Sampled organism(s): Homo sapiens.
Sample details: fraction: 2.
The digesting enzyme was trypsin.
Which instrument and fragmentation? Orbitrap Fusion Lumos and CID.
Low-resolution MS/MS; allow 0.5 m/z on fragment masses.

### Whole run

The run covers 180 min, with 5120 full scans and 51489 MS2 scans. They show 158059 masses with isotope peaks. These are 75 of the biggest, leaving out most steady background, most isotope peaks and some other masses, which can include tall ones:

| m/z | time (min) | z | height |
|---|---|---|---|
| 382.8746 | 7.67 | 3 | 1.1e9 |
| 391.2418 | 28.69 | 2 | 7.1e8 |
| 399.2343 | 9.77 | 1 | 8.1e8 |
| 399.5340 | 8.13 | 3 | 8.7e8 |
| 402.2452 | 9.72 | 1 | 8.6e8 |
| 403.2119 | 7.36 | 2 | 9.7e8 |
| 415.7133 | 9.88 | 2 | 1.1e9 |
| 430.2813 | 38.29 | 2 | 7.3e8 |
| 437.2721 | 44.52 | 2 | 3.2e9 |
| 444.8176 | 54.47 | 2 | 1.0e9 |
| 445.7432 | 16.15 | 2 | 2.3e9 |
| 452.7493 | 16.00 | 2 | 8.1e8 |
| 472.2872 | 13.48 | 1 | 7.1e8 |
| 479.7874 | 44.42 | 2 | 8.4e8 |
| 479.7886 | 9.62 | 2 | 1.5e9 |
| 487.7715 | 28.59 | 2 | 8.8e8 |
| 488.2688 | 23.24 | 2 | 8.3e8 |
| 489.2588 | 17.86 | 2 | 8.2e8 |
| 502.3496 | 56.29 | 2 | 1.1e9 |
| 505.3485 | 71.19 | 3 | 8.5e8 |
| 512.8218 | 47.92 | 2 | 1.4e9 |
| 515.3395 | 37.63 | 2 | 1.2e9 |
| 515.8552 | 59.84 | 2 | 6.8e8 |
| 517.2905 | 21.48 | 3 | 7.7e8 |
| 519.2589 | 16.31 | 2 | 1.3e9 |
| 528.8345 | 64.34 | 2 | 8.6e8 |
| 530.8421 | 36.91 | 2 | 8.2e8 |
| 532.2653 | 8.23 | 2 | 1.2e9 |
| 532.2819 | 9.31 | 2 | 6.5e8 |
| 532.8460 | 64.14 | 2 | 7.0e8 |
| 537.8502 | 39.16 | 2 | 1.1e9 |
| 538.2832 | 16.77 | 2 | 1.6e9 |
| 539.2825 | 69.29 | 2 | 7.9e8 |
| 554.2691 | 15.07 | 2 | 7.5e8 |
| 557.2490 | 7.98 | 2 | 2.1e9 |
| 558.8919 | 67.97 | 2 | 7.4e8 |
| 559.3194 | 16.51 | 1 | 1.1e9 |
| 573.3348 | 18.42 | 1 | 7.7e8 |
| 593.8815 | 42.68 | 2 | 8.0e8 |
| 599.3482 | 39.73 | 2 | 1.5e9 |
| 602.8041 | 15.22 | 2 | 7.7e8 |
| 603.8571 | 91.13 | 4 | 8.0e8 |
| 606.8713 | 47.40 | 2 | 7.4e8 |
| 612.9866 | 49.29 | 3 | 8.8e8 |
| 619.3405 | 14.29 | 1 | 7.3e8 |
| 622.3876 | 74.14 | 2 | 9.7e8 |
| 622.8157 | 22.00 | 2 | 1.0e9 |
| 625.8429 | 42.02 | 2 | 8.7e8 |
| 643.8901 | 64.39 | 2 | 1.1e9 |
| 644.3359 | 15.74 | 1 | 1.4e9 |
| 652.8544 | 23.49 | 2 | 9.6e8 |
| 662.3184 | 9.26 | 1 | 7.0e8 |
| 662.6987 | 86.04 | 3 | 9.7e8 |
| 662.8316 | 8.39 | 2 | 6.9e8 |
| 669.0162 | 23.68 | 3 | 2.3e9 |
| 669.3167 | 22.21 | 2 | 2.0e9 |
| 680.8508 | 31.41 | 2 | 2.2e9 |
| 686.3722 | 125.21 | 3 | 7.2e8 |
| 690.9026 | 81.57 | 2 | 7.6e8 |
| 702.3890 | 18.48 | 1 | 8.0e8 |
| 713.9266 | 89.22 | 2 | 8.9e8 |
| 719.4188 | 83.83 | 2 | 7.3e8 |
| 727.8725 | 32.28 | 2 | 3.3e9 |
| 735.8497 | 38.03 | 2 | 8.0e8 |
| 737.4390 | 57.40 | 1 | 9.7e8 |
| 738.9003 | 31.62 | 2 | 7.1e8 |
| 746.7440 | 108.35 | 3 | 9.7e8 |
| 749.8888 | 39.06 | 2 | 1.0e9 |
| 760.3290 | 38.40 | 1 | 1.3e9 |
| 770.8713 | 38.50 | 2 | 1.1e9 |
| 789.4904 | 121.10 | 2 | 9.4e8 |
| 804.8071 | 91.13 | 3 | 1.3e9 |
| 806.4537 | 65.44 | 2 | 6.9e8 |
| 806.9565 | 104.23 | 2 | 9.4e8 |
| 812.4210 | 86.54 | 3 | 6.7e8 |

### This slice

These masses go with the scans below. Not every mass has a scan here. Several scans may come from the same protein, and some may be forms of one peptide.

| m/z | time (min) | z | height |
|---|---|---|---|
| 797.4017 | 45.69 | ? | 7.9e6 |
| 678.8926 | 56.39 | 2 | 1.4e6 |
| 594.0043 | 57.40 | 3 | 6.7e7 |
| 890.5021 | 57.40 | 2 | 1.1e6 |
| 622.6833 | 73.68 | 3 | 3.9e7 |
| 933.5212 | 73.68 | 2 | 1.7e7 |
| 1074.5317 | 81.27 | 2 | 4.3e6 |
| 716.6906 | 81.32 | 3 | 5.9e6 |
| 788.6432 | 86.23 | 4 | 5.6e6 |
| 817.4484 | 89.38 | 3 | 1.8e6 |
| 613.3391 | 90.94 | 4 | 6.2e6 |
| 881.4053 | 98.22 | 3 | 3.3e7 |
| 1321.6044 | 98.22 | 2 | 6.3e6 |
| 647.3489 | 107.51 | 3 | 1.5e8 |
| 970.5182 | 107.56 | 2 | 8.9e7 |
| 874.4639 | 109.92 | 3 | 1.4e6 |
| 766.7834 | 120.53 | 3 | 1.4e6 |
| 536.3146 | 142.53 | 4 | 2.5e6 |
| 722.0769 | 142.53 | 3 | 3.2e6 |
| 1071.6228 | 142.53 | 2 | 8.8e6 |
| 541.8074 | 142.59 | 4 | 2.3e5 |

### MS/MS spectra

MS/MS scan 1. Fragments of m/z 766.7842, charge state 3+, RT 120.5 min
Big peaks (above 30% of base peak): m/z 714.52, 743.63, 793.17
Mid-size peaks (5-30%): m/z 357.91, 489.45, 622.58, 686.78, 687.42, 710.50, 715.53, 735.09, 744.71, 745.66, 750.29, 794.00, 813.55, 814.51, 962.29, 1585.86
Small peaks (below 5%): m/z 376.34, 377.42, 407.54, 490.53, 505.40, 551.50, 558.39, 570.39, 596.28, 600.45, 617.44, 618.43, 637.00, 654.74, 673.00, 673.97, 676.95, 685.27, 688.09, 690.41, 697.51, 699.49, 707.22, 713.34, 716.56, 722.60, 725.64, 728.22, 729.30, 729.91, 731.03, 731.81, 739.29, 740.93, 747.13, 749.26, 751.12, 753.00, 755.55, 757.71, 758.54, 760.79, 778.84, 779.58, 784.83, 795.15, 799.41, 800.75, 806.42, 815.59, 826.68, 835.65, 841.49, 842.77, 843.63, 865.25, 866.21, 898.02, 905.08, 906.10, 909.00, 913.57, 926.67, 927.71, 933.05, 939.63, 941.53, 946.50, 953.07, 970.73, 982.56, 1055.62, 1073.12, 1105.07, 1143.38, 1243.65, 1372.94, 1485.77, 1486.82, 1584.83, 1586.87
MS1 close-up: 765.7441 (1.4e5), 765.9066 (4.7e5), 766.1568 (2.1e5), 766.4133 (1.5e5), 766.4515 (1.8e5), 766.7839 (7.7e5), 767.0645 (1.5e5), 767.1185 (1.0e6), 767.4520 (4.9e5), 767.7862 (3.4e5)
Candidate sequences:
1. (tmt)-RALPFWNEEIVPQIK(tmt) [confident]
Ions assigned: 793.17 -> b11^2, 714.52 -> y4, 743.63 -> b10^2, 715.53 -> y4 iso1, 686.78 -> b9^2, 813.55 -> y5, 357.91 -> y4^2, 489.45 -> y2, 622.58 -> b8^2, 962.29 -> b14^2, 376.34 -> y1, 1584.83 -> b11, 982.56 -> b6-H2O, 1055.62 -> y7, 865.25 -> y12^2, 570.39 -> b3, 926.67 -> y6, 490.53 -> y2 iso1, 377.42 -> y1 iso1

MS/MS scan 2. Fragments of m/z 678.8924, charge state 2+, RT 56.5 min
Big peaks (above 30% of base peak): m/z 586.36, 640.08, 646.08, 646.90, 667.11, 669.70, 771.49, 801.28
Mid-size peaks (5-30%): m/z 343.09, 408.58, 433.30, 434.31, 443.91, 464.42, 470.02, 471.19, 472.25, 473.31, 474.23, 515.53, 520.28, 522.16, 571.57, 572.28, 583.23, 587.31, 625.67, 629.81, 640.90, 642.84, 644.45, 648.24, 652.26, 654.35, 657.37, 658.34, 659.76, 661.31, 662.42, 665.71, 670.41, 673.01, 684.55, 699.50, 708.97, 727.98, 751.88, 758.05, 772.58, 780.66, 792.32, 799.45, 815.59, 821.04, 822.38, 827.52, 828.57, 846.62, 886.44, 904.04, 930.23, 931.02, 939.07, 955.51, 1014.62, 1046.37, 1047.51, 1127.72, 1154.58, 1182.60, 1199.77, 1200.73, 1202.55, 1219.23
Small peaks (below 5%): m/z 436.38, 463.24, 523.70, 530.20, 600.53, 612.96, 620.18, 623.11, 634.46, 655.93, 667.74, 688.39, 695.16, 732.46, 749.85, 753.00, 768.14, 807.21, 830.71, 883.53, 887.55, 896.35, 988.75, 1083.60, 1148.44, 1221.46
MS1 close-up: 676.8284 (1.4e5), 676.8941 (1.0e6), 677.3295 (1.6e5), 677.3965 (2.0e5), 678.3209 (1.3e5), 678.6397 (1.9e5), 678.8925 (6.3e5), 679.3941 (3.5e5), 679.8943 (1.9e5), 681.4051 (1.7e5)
Candidate sequences:
1. (tmt)-LQDLQQQVR [confident]
Ions assigned: 771.49 -> y6, 586.36 -> b3, 669.70 -> precursor-H2O^2, 1014.62 -> y8, 827.52 -> b5, 471.19 -> b2, 658.34 -> y5, 955.51 -> b6, 886.44 -> y7, 699.50 -> b4, 1182.60 -> b8, 772.58 -> y6 iso1, 828.57 -> b5 iso1, 587.31 -> b3 iso1, 887.55 -> y7 iso1, 1083.60 -> b7

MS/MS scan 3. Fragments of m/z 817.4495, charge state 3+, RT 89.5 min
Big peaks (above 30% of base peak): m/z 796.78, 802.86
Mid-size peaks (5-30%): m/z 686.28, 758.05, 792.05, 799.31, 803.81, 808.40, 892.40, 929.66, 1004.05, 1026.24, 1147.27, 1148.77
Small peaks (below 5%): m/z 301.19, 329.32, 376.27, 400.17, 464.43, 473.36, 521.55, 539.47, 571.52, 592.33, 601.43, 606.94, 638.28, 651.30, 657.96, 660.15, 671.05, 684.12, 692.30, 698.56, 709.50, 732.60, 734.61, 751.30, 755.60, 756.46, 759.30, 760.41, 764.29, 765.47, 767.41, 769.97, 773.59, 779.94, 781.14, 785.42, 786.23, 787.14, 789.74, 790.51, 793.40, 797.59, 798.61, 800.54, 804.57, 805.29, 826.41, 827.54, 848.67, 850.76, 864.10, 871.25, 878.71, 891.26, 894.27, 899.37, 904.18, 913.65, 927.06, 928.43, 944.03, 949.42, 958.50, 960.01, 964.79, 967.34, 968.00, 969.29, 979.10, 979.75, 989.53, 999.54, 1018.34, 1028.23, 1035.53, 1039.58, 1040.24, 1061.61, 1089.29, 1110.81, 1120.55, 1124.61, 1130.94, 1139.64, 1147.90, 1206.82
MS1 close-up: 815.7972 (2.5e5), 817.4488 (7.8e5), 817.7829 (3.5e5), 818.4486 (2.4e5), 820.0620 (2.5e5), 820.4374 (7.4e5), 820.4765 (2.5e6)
Candidate sequences:
1. (tmt)-VAPEEHPVLLTEAPLNPK(tmt) plus a calcium ion in place of two protons (+37.947 Da), site not determined [possible]
Ions assigned: 1026.24 -> y16^2, 892.40 -> b6, 792.05 -> b12^2, 473.36 -> y2, 779.94 -> y12^2, 1061.61 -> y17^2, 827.54 -> b13^2, 848.67 -> y13^2, 601.43 -> b9^2, 376.27 -> y1, 657.96 -> b10^2

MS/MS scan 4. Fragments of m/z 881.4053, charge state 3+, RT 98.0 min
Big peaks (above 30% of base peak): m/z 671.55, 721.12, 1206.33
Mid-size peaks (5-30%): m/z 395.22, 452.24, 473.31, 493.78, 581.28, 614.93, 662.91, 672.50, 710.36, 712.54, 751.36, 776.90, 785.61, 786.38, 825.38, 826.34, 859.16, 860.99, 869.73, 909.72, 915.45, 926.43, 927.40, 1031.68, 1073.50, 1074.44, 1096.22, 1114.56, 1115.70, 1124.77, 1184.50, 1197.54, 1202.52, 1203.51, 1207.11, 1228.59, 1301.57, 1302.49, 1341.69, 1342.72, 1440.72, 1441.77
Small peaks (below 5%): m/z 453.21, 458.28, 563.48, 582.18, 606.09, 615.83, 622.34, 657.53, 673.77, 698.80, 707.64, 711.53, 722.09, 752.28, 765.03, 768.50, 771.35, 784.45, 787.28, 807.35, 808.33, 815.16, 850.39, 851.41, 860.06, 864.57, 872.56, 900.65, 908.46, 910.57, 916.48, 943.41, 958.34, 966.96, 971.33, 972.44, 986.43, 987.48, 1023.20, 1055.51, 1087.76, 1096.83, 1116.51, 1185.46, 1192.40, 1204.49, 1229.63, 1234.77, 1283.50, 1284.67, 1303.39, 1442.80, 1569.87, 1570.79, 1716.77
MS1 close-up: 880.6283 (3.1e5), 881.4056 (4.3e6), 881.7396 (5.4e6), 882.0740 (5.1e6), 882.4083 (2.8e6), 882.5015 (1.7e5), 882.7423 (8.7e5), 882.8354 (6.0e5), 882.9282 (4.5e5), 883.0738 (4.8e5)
Candidate sequences:
1. (tmt)-ENPSEEAQNLVEFTDEEGYGR [confident]
Ions assigned: 671.55 -> b10^2, 721.12 -> b11^2, 1206.33 -> b19^2, 1202.52 -> y10, 785.61 -> b12^2, 825.38 -> y7, 1073.50 -> y9, 909.72 -> b14^2, 1203.51 -> y10 iso1, 1440.72 -> b11, 614.93 -> b9^2, 452.24 -> y4, 926.43 -> y8, 859.16 -> b13^2, 1441.77 -> b11 iso1, 1096.22 -> b17^2, 581.28 -> y5, 1074.44 -> y9 iso1, 915.45 -> b6, 1124.77 -> b18^2, 1114.56 -> b8, 1301.57 -> y11, 826.34 -> y7 iso1, 927.40 -> y8 iso1, 1341.69 -> b10, 1184.50 -> y10-H2O, 1115.70 -> b8 iso1, 1302.49 -> y11 iso1, 1031.68 -> b16^2, 1342.72 -> b10 iso1, 395.22 -> y3, 710.36 -> y6, 473.31 -> b2, 1228.59 -> b9, 986.43 -> b7, 1055.51 -> y9-H2O, 1234.77 -> b20^2, 808.33 -> y7-NH3, 864.57 -> y15^2, 987.48 -> b7 iso1, 582.18 -> y5 iso1, 908.46 -> y8-H2O, 966.96 -> b15^2, 1229.63 -> b9 iso1, 1569.87 -> b12, 807.35 -> y7-H2O, 711.53 -> y6 iso1, 453.21 -> y4 iso1, 1716.77 -> b13, 916.48 -> b6 iso1

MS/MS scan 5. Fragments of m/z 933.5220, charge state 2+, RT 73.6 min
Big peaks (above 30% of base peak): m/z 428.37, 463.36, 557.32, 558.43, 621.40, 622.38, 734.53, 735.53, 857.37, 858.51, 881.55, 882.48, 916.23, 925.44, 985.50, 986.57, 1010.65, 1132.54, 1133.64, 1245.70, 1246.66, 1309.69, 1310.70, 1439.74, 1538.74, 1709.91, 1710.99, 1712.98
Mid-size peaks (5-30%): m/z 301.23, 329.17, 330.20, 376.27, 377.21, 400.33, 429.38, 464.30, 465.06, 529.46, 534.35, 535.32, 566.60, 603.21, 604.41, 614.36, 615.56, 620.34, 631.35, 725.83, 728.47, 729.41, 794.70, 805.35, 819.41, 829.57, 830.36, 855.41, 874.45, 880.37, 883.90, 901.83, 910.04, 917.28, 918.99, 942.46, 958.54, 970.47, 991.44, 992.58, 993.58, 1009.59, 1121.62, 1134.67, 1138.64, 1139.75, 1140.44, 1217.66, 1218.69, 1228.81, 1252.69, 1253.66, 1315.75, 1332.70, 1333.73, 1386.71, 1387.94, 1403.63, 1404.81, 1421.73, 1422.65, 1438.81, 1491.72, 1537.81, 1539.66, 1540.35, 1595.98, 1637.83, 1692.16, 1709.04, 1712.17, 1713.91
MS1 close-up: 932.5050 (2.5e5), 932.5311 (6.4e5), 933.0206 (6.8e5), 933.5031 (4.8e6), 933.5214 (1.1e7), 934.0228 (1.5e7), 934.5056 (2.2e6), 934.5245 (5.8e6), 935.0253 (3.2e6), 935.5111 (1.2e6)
Candidate sequences:
1. (tmt)-VVEGNEQFISASK(tmt) [confident]
Ions assigned: 621.40 -> y4, 557.32 -> b3, 734.53 -> y5, 428.37 -> b2, 881.55 -> y6, 1309.69 -> y10, 985.50 -> b7, 857.37 -> b6, 622.38 -> y4 iso1, 463.36 -> y2, 735.53 -> y5 iso1, 1132.54 -> b8, 1245.70 -> b9, 558.43 -> b3 iso1, 329.17 -> b1, 1009.59 -> y7, 1386.71 -> b11-NH3, 376.27 -> y1, 992.58 -> y7-NH3, 429.38 -> b2 iso1, 1438.81 -> y11, 301.23 -> a1, 1537.81 -> y12, 534.35 -> y3, 1252.69 -> y9, 993.58 -> y7-NH3 iso1, 1421.73 -> y11-NH3, 1315.75 -> b10-NH3, 728.47 -> b5, 464.30 -> y2 iso1, 604.41 -> y4-NH3, 1138.64 -> y8, 529.46 -> a3, 614.36 -> b4, 1217.66 -> a9, 1228.81 -> b9-NH3, 1121.62 -> y8-NH3, 829.57 -> a6, 1422.65 -> y11-NH3 iso1, 400.33 -> a2, 1332.70 -> b10, 1403.63 -> b11

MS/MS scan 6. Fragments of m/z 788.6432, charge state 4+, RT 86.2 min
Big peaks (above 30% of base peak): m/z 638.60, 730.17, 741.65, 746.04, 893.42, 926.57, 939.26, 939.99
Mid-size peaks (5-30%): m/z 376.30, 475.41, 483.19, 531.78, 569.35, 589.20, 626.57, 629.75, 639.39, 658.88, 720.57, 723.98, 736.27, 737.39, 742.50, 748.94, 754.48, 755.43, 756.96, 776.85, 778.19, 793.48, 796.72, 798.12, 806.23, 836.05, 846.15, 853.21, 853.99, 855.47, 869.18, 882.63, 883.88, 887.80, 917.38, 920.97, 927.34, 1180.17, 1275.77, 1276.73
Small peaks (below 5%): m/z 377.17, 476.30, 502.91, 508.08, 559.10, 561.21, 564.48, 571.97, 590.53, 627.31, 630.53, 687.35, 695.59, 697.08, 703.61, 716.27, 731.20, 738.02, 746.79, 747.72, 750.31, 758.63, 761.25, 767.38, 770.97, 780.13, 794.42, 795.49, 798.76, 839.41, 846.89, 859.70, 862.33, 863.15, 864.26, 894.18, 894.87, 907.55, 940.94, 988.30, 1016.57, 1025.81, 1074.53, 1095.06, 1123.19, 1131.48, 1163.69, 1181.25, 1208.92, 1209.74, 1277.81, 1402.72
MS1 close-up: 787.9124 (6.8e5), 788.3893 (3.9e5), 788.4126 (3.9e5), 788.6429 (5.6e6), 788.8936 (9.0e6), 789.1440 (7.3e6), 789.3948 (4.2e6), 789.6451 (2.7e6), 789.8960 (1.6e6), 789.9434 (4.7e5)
Candidate sequences: no reliable match

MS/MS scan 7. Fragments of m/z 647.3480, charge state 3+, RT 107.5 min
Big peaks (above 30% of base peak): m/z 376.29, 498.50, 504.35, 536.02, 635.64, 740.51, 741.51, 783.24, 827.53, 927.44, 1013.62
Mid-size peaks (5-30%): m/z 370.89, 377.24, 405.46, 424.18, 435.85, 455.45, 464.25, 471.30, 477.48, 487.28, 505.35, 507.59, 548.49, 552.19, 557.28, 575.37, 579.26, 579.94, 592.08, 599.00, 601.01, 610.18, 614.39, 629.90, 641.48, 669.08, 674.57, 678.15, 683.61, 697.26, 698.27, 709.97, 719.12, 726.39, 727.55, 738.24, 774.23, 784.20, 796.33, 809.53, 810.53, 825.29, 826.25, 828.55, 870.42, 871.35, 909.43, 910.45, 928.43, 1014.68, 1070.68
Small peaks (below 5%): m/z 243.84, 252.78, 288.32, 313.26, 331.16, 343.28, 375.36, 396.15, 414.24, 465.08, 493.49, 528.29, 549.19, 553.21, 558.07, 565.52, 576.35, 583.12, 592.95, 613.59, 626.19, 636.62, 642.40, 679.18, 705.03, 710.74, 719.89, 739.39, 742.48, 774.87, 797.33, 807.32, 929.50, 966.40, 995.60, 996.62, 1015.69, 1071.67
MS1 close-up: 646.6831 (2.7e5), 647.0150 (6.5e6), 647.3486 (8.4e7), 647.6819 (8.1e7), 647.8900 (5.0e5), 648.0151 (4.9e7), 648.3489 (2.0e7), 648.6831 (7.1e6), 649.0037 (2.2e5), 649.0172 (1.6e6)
Candidate sequences:
1. (tmt)-LQGIVSWGSGC(triox)AQK(tmt) [probable]
Ions assigned: 376.29 -> y1, 740.51 -> b5, 504.35 -> y2, 783.24 -> b13^2 or y5, 741.51 -> b5 iso1, 827.53 -> b6, 536.02 -> b8^2, 1013.62 -> b7, 498.50 -> b7-H2O^2, 927.44 -> y7, 1014.68 -> b7 iso1, 601.01 -> y9^2, 719.12 -> b12^2, 377.24 -> y1 iso1, 828.55 -> b6 iso1, 505.35 -> y2 iso1, 641.48 -> b4, 809.53 -> b6-H2O, 928.43 -> y7 iso1, 599.00 -> b10-H2O^2, 726.39 -> y4, 870.42 -> y6, 709.97 -> b12-H2O^2, 579.26 -> b9^2, 464.25 -> y7^2, 455.45 -> y7-H2O^2, 557.28 -> y8^2, 683.61 -> b11^2, 575.37 -> y3, 471.30 -> b2, 1070.68 -> b8, 871.35 -> y6 iso1, 487.28 -> y2-NH3, 995.60 -> b7-H2O, 642.40 -> b4 iso1, 343.28 -> b1, 576.35 -> y3 iso1, 1071.67 -> b8 iso1, 528.29 -> b3

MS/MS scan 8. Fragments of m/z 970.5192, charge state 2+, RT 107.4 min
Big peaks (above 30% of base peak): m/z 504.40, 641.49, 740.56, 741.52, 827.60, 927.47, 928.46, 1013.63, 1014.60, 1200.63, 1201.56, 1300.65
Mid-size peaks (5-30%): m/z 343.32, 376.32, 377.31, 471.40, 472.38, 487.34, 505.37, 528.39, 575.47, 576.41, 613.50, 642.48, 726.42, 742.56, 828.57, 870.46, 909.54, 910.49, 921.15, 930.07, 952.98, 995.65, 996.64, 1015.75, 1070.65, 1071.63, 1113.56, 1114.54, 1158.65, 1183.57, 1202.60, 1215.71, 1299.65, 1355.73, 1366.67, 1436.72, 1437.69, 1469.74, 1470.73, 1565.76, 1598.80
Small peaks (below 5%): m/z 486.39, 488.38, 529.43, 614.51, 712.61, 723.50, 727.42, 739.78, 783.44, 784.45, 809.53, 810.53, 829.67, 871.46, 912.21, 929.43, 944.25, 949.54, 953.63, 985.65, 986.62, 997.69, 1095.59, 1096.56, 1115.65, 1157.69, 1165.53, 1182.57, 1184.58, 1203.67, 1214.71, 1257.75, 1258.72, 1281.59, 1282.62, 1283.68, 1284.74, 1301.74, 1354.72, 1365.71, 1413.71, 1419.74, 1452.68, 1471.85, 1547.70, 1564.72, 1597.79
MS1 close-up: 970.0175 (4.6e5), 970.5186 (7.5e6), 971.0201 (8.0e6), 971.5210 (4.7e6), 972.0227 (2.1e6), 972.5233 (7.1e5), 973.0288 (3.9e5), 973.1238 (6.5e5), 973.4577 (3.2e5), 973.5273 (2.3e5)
Same neutral mass as scan 7, at another charge and at about the same time. Shared peaks include scan 7's b7, b8, y1, y2, y3, y4, y6 and y7.
Candidate sequences:
1. (tmt)-LQGIVSWGSGC(triox)AQK(tmt) [probable]
Ions assigned: 740.56 -> b5, 927.47 -> y7, 1200.63 -> y9, 928.46 -> y7 iso1, 641.49 -> b4, 1013.63 -> b7, 504.40 -> y2, 827.60 -> b6, 996.64 -> b7-NH3, 376.32 -> y1, 1113.56 -> y8, 995.65 -> b7-H2O, 575.47 -> y3, 1299.65 -> y10, 471.40 -> b2, 505.37 -> y2 iso1, 528.39 -> b3, 576.41 -> y3 iso1, 1183.57 -> y9-NH3, 1070.65 -> b8, 377.31 -> y1 iso1, 909.54 -> y7-H2O, 726.42 -> y4, 487.34 -> y2-NH3, 472.38 -> b2 iso1, 613.50 -> a4, 870.46 -> y6, 1469.74 -> y12, 343.32 -> b1, 1436.72 -> b12, 783.44 -> y5, 1157.69 -> b9, 1214.71 -> b10, 1282.62 -> y10-NH3, 529.43 -> b3 iso1, 1182.57 -> y9-H2O, 727.42 -> y4 iso1, 997.69 -> b7-NH3 iso1, 1283.68 -> y10-NH3 iso1, 784.45 -> y5 iso1, 486.39 -> y2-H2O, 809.53 -> b6-H2O, 1184.58 -> y9-NH3 iso1, 1452.68 -> y12-NH3, 1365.71 -> b11, 985.65 -> a7, 1564.72 -> b13, 1419.74 -> b12-NH3, 723.50 -> b5-NH3, 1096.56 -> y8-NH3, 1095.59 -> y8-H2O, 488.38 -> y2-NH3 iso1

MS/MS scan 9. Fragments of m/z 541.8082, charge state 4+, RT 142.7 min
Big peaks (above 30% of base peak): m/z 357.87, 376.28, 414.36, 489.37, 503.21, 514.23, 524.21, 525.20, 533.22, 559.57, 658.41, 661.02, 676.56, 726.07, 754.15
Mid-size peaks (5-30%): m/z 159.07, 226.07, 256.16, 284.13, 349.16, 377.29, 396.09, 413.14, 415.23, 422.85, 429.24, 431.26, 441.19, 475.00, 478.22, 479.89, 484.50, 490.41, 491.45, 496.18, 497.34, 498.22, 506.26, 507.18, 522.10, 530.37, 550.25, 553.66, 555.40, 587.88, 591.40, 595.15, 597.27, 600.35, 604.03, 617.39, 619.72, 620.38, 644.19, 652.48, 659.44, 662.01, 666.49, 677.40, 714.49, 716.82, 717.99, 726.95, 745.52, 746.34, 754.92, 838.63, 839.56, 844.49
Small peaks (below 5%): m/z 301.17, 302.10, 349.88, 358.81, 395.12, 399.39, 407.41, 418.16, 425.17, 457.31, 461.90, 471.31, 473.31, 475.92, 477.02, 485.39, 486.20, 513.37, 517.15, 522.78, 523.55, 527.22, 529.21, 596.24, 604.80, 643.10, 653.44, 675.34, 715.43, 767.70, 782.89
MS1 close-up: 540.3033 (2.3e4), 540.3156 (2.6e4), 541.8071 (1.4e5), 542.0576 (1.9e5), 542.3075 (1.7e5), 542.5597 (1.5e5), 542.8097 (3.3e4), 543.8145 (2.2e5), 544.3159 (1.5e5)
Relative to scan 1, the neutral mass is about 134.13 Da lighter. Recurring here: scan 1's y1, y2, y4 and y4^2. Moved by the same mass, divided by the ion's charge: scan 1's b9^2 to 619.72 (b8^2 here), b10^2 to 676.56 (b9^2 here), b11^2 to 726.07 (b10^2 here).
Candidate sequences:
1. (tmt)-ALPFWNEEIVPQIK(tmt), carrying a sodium ion in place of a proton (+21.982 Da) at an undetermined site [probable]
Ions assigned: 661.02 -> y9^2, 726.07 -> b10^2, 357.87 -> y4^2, 658.41 -> b4, 676.56 -> b9^2, 754.15 -> y10^2, 376.28 -> y1, 489.37 -> y2, 414.36 -> b2, 604.03 -> y8^2, 838.63 -> b12^2, 659.44 -> b4 iso1, 714.49 -> y4, 159.07 -> immonium W, 415.23 -> b2 iso1, 619.72 -> b8^2, 490.41 -> y2 iso1, 377.29 -> y1 iso1, 844.49 -> b5, 617.39 -> y3, 301.17 -> b1, 715.43 -> y4 iso1

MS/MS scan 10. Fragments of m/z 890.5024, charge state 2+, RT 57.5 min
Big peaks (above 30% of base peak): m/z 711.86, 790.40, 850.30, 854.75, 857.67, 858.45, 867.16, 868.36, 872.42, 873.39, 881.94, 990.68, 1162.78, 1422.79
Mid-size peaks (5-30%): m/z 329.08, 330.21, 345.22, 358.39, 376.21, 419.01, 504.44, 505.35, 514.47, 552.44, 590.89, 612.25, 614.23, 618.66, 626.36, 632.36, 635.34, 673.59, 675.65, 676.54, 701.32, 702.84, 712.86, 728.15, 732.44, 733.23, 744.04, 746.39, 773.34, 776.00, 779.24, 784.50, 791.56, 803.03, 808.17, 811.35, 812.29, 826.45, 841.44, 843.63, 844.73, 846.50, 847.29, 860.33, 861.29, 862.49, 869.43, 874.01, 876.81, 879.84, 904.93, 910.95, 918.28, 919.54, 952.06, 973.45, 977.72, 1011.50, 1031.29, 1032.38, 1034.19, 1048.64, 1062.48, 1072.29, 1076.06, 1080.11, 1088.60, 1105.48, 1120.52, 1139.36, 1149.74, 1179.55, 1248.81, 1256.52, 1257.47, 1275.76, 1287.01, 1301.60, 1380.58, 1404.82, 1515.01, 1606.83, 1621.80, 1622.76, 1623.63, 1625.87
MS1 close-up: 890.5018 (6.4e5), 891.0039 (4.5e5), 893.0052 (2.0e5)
Candidate sequences:
1. (tmt)-QFLGDEETVRK(tmt) [confident]
Ions assigned: 990.68 -> y6, 711.86 -> y10^2, 790.40 -> b5, 1422.79 -> y10, 881.94 -> precursor-H2O^2, 1162.78 -> y8, 1275.76 -> y9, 791.56 -> b5 iso1, 505.35 -> b2, 732.44 -> y4, 1048.64 -> b7, 1088.60 -> y7-NH3, 618.66 -> b3, 919.54 -> b6, 1404.82 -> b10, 1105.48 -> y7, 1149.74 -> b8, 1248.81 -> b9, 675.65 -> b4, 376.21 -> y1, 514.47 -> y2-H2O

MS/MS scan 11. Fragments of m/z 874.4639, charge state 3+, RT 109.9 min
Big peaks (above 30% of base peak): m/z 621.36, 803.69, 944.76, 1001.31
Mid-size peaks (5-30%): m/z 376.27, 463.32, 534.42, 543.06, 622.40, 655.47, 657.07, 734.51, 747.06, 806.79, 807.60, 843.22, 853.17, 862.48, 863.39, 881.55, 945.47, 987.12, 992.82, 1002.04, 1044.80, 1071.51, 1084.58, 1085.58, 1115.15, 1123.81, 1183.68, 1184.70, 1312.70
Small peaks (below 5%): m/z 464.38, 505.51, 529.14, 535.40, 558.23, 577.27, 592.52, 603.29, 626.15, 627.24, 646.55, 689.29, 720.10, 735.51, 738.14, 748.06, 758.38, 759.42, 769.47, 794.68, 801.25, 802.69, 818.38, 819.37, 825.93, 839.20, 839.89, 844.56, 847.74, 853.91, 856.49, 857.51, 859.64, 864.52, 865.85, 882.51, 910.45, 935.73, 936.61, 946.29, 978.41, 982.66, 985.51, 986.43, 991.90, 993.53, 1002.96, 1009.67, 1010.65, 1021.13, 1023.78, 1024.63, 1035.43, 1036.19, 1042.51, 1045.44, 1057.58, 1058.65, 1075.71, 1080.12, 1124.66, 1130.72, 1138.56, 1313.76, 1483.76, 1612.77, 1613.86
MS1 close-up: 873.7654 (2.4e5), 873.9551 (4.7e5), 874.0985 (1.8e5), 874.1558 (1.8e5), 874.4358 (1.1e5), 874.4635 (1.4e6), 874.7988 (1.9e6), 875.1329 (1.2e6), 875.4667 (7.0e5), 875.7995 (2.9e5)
Compared with scan 5, this peptide measures about 755.34 Da heavier. Recurring here: that scan's y1, y2, y3, y4, y5, y6, y7 and y8. Shifted by that mass: scan 5's b1 to 1084.58 (b8 here), b2 to 1183.68 (b9 here), b3 to 1312.70 (b10 here), b5 to 1483.76 (b12 here), b6 to 1612.77 (b13 here).
Candidate sequences:
1. (tmt)-LGEDNINVVEGNEQFISASK(tmt) [confident]
Ions assigned: 944.76 -> b15^2, 1001.31 -> b16^2, 621.36 -> y4, 463.32 -> y2, 734.51 -> y5, 1084.58 -> b8, 1071.51 -> b18-H2O^2 or b18-NH3^2, 534.42 -> y3, 1183.68 -> b9, 622.40 -> y4 iso1, 806.79 -> b13^2, 1044.80 -> b17^2, 1184.70 -> b9 iso1, 1085.58 -> b8 iso1, 1123.81 -> b19^2, 376.27 -> y1, 1312.70 -> b10, 655.47 -> y10^2, 881.55 -> y6, 1313.76 -> b10 iso1, 1009.67 -> y7, 769.47 -> y12^2, 985.51 -> b7, 735.51 -> y5 iso1, 758.38 -> b5, 535.40 -> y3 iso1, 464.38 -> y2 iso1, 1138.56 -> y8, 882.51 -> y6 iso1, 1613.86 -> b13 iso1, 1612.77 -> b13, 1080.12 -> b18^2, 1483.76 -> b12, 759.42 -> b5 iso1

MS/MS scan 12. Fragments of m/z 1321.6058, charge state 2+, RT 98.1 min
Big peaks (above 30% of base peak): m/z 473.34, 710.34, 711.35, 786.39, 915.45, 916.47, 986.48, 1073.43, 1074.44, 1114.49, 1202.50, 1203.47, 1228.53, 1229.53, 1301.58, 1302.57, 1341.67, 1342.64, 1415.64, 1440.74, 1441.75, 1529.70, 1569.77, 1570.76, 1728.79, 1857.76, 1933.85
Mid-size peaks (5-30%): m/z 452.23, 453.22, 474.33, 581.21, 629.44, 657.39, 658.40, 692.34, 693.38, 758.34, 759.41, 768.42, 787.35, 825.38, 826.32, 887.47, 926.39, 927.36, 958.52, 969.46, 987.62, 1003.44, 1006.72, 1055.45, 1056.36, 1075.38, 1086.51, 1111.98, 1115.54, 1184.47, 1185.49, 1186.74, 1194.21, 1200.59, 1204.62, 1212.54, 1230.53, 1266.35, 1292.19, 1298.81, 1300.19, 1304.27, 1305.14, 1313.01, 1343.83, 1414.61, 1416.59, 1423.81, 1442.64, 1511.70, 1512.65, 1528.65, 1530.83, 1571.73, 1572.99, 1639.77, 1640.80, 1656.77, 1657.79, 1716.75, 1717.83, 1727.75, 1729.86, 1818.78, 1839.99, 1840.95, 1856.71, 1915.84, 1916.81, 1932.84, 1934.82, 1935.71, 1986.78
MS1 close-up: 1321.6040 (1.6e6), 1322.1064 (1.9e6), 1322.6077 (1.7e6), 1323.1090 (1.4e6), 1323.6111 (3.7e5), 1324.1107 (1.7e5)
Same neutral mass as scan 4, at another charge and at about the same time. Recurring here: that scan's y4, y5, y6, y7, y8, y9, y10 and y11.
Candidate sequences:
1. (tmt)-ENPSEEAQNLVEFTDEEGYGR [confident]
Ions assigned: 710.34 -> y6, 1202.50 -> y10, 1073.43 -> y9, 1203.47 -> y10 iso1, 915.45 -> b6, 1074.44 -> y9 iso1, 1440.74 -> b11, 711.35 -> y6 iso1, 1228.53 -> b9, 1114.49 -> b8, 1229.53 -> b9 iso1, 786.39 -> b5, 1569.77 -> b12, 1301.58 -> y11, 473.34 -> b2, 1341.67 -> b10, 986.48 -> b7, 916.47 -> b6 iso1, 1115.54 -> b8 iso1, 1932.84 -> b15, 1528.65 -> y13, 1727.75 -> y15, 926.39 -> y8, 452.23 -> y4, 581.21 -> y5, 1414.61 -> y12, 927.36 -> y8 iso1, 1185.49 -> y10-NH3, 692.34 -> y6-H2O, 987.62 -> b7 iso1, 887.47 -> a6, 1184.47 -> y10-H2O, 1640.80 -> y14-NH3 iso1, 787.35 -> b5 iso1, 657.39 -> b4, 825.38 -> y7, 1639.77 -> y14-NH3, 474.33 -> b2 iso1, 1915.84 -> b15-NH3, 1856.71 -> y16, 1916.81 -> b15-NH3 iso1, 1716.75 -> b13, 1656.77 -> y14, 969.46 -> b7-NH3, 1200.59 -> a9, 1086.51 -> a8, 768.42 -> b5-H2O, 826.32 -> y7 iso1, 758.34 -> a5, 958.52 -> a7, 658.40 -> b4 iso1, 1055.45 -> y9-H2O, 629.44 -> a4, 1511.70 -> y13-NH3

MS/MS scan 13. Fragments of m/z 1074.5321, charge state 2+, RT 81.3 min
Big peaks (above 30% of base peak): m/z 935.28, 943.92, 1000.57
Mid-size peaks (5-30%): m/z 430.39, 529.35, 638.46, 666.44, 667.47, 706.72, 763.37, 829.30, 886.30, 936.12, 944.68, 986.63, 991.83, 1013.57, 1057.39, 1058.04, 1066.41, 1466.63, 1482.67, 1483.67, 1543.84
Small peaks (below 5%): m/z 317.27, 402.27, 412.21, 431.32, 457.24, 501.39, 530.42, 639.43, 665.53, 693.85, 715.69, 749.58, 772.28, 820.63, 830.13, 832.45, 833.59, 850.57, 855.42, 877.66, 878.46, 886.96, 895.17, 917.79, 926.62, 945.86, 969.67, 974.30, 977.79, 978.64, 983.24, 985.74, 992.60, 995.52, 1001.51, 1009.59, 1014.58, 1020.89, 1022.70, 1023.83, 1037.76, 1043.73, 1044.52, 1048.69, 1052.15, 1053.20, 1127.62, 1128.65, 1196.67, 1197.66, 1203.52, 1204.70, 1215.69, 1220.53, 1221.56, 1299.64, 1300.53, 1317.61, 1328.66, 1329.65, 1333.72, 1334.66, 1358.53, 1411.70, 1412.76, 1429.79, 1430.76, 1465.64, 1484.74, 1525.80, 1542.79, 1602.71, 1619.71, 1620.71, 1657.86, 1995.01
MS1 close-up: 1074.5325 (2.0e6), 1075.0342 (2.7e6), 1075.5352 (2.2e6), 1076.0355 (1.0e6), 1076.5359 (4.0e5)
Candidate sequences:
1. (tmt)-SIVHPSYNSNTLNNDIM [confident]
Ions assigned: 943.92 -> b15^2, 666.44 -> b4, 667.47 -> b4 iso1, 829.30 -> b13^2, 529.35 -> b3, 1066.41 -> precursor-NH3^2, 886.30 -> b14^2, 1482.67 -> y13, 430.39 -> b2, 1013.57 -> b7, 638.46 -> a4, 530.42 -> b3 iso1, 1014.58 -> b7 iso1, 1127.62 -> b8, 1465.64 -> y13-NH3, 1328.66 -> b10, 1542.79 -> b12, 1412.76 -> b11-NH3, 402.27 -> a2, 431.32 -> b2 iso1

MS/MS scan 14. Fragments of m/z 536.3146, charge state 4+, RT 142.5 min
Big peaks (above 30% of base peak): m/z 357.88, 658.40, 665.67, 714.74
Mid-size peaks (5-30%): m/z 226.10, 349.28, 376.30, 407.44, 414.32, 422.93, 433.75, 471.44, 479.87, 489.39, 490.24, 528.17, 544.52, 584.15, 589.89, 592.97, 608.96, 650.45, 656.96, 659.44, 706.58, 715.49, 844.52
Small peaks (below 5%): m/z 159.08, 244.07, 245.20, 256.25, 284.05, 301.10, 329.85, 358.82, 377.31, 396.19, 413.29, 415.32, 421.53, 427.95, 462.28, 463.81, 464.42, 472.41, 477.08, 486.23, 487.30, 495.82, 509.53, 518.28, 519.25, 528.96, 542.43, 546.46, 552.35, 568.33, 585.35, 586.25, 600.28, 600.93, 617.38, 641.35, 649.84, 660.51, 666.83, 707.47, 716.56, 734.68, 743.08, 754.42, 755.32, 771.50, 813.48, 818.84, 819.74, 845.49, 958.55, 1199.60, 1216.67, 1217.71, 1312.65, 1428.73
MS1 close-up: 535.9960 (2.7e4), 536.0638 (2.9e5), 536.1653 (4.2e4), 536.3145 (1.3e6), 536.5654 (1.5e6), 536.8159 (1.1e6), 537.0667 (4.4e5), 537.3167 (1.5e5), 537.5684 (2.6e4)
Relative to scan 9, the neutral mass is about 21.97 Da lighter. The peaks in common include scan 9's b1, b2, b4, b5, y1, y2 and y4^2. Shifted by that mass, divided by the ion's charge: that scan's b8^2 to 608.96, b9^2 to 665.67, b10^2 to 714.74, y8^2 to 592.97, y9^2 to 649.84.
Candidate sequences:
1. (tmt)-ALPFWNEEIVPQIK(tmt) [confident]
Ions assigned: 357.88 -> y4^2, 665.67 -> b9^2, 714.74 -> b10^2, 658.40 -> b4, 528.17 -> y7^2, 376.30 -> y1, 489.39 -> y2, 422.93 -> b5^2, 592.97 -> y8^2, 608.96 -> b8^2, 544.52 -> b7^2, 584.15 -> y8-H2O^2, 659.44 -> b4 iso1, 414.32 -> b2, 844.52 -> b5, 471.44 -> y2-H2O, 407.44 -> y5^2, 463.81 -> y6^2, 649.84 -> y9^2, 845.49 -> b5 iso1, 743.08 -> y10^2, 377.31 -> y1 iso1, 754.42 -> b11-H2O^2, 301.10 -> b1, 415.32 -> b2 iso1, 1216.67 -> b8, 1217.71 -> b8 iso1, 472.41 -> y2-H2O iso1

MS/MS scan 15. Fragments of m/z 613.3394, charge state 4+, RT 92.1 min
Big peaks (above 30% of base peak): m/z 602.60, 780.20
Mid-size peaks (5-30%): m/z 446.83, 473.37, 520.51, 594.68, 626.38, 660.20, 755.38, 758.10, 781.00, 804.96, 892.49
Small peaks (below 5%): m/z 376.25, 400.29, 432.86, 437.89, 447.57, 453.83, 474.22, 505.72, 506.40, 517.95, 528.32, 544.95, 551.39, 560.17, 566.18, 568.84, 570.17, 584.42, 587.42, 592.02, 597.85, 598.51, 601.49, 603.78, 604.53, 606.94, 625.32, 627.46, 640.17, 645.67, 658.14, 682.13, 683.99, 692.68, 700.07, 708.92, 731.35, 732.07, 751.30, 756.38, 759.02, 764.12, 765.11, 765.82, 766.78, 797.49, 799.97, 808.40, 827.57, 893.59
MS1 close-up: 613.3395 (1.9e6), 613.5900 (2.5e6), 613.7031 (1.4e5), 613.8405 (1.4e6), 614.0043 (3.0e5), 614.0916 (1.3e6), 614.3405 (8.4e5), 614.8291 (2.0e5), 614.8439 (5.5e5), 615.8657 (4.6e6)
Candidate sequences:
1. (tmt)-VAPEEHPVLLTEAPLNPK(tmt) + a calcium ion in place of two protons (+37.947 Da) (site open) [probable]
Ions assigned: 780.20 -> y12^2, 446.83 -> b6^2, 755.38 -> b5, 626.38 -> b4, 473.37 -> y2, 892.49 -> b6, 658.14 -> b10^2, 682.13 -> y10^2, 893.59 -> b6 iso1, 601.49 -> b9^2, 756.38 -> b5 iso1, 797.49 -> y5, 627.46 -> b4 iso1, 474.22 -> y2 iso1

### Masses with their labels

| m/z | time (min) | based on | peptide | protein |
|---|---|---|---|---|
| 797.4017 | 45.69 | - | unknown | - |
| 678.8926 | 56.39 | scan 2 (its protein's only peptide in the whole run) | (tmt)-LQDLQQQVR | SMYD4 (rests on one peptide) |
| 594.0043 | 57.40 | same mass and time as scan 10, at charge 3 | (tmt)-QFLGDEETVRK(tmt) | PGAM1 (or a close relative) |
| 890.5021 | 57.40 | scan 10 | (tmt)-QFLGDEETVRK(tmt) | PGAM1 (or a close relative) |
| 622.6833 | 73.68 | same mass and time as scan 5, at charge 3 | (tmt)-VVEGNEQFISASK(tmt) | PRSS1 of Bos taurus, a contaminant |
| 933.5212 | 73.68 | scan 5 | (tmt)-VVEGNEQFISASK(tmt) | PRSS1 of Bos taurus, a contaminant |
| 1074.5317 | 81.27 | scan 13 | (tmt)-SIVHPSYNSNTLNNDIM | PRSS1 of Bos taurus, a contaminant |
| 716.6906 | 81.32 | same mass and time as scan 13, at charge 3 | (tmt)-SIVHPSYNSNTLNNDIM | PRSS1 of Bos taurus, a contaminant |
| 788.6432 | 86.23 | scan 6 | unknown | - |
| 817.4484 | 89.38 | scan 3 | (tmt)-VAPEEHPVLLTEAPLNPK(tmt) with a calcium ion in place of two protons (+37.947 Da); the site is not settled (only a guess) | ACTG1 (or a close relative), if the peptide is right |
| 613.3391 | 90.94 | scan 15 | (tmt)-VAPEEHPVLLTEAPLNPK(tmt) + a calcium ion in place of two protons (+37.947 Da) (site open) | ACTG1 (or a close relative) |
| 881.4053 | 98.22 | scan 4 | (tmt)-ENPSEEAQNLVEFTDEEGYGR | SF3A3 |
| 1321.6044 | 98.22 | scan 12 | (tmt)-ENPSEEAQNLVEFTDEEGYGR | SF3A3 |
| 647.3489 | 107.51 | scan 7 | (tmt)-LQGIVSWGSGC(triox)AQK(tmt) | PRSS1 of Bos taurus, a contaminant |
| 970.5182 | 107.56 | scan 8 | (tmt)-LQGIVSWGSGC(triox)AQK(tmt) | PRSS1 of Bos taurus, a contaminant |
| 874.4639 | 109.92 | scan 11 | (tmt)-LGEDNINVVEGNEQFISASK(tmt) | PRSS1 of Bos taurus, a contaminant |
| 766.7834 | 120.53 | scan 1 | (tmt)-RALPFWNEEIVPQIK(tmt) | PGAM1 (or a close relative) |
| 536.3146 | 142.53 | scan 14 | (tmt)-ALPFWNEEIVPQIK(tmt) | PGAM1 (or a close relative) |
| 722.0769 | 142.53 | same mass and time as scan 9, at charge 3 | (tmt)-ALPFWNEEIVPQIK(tmt) plus a sodium ion in place of a proton (+21.982 Da), site not determined | PGAM1 (or a close relative) |
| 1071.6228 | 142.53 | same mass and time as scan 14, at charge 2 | (tmt)-ALPFWNEEIVPQIK(tmt) | PGAM1 (or a close relative) |
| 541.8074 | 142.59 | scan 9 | (tmt)-ALPFWNEEIVPQIK(tmt) and a sodium ion in place of a proton (+21.982 Da), position not fixed by the fragments | PGAM1 (or a close relative) |

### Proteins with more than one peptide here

- Scans 1, 9, 10 and 14: 3 peptides of Phosphoglycerate mutase 1 (PGAM1, P18669). These scans cover residues 162-176 and 231-241 of its 254 residues. Each could also come from a close relative.
- Scans 5, 7, 8, 11 and 13: 4 peptides of Serine protease 1 (PRSS1, P00760, Bos taurus), a common contaminant. These scans cover residues 73-109 and 210-223 of its 246 residues.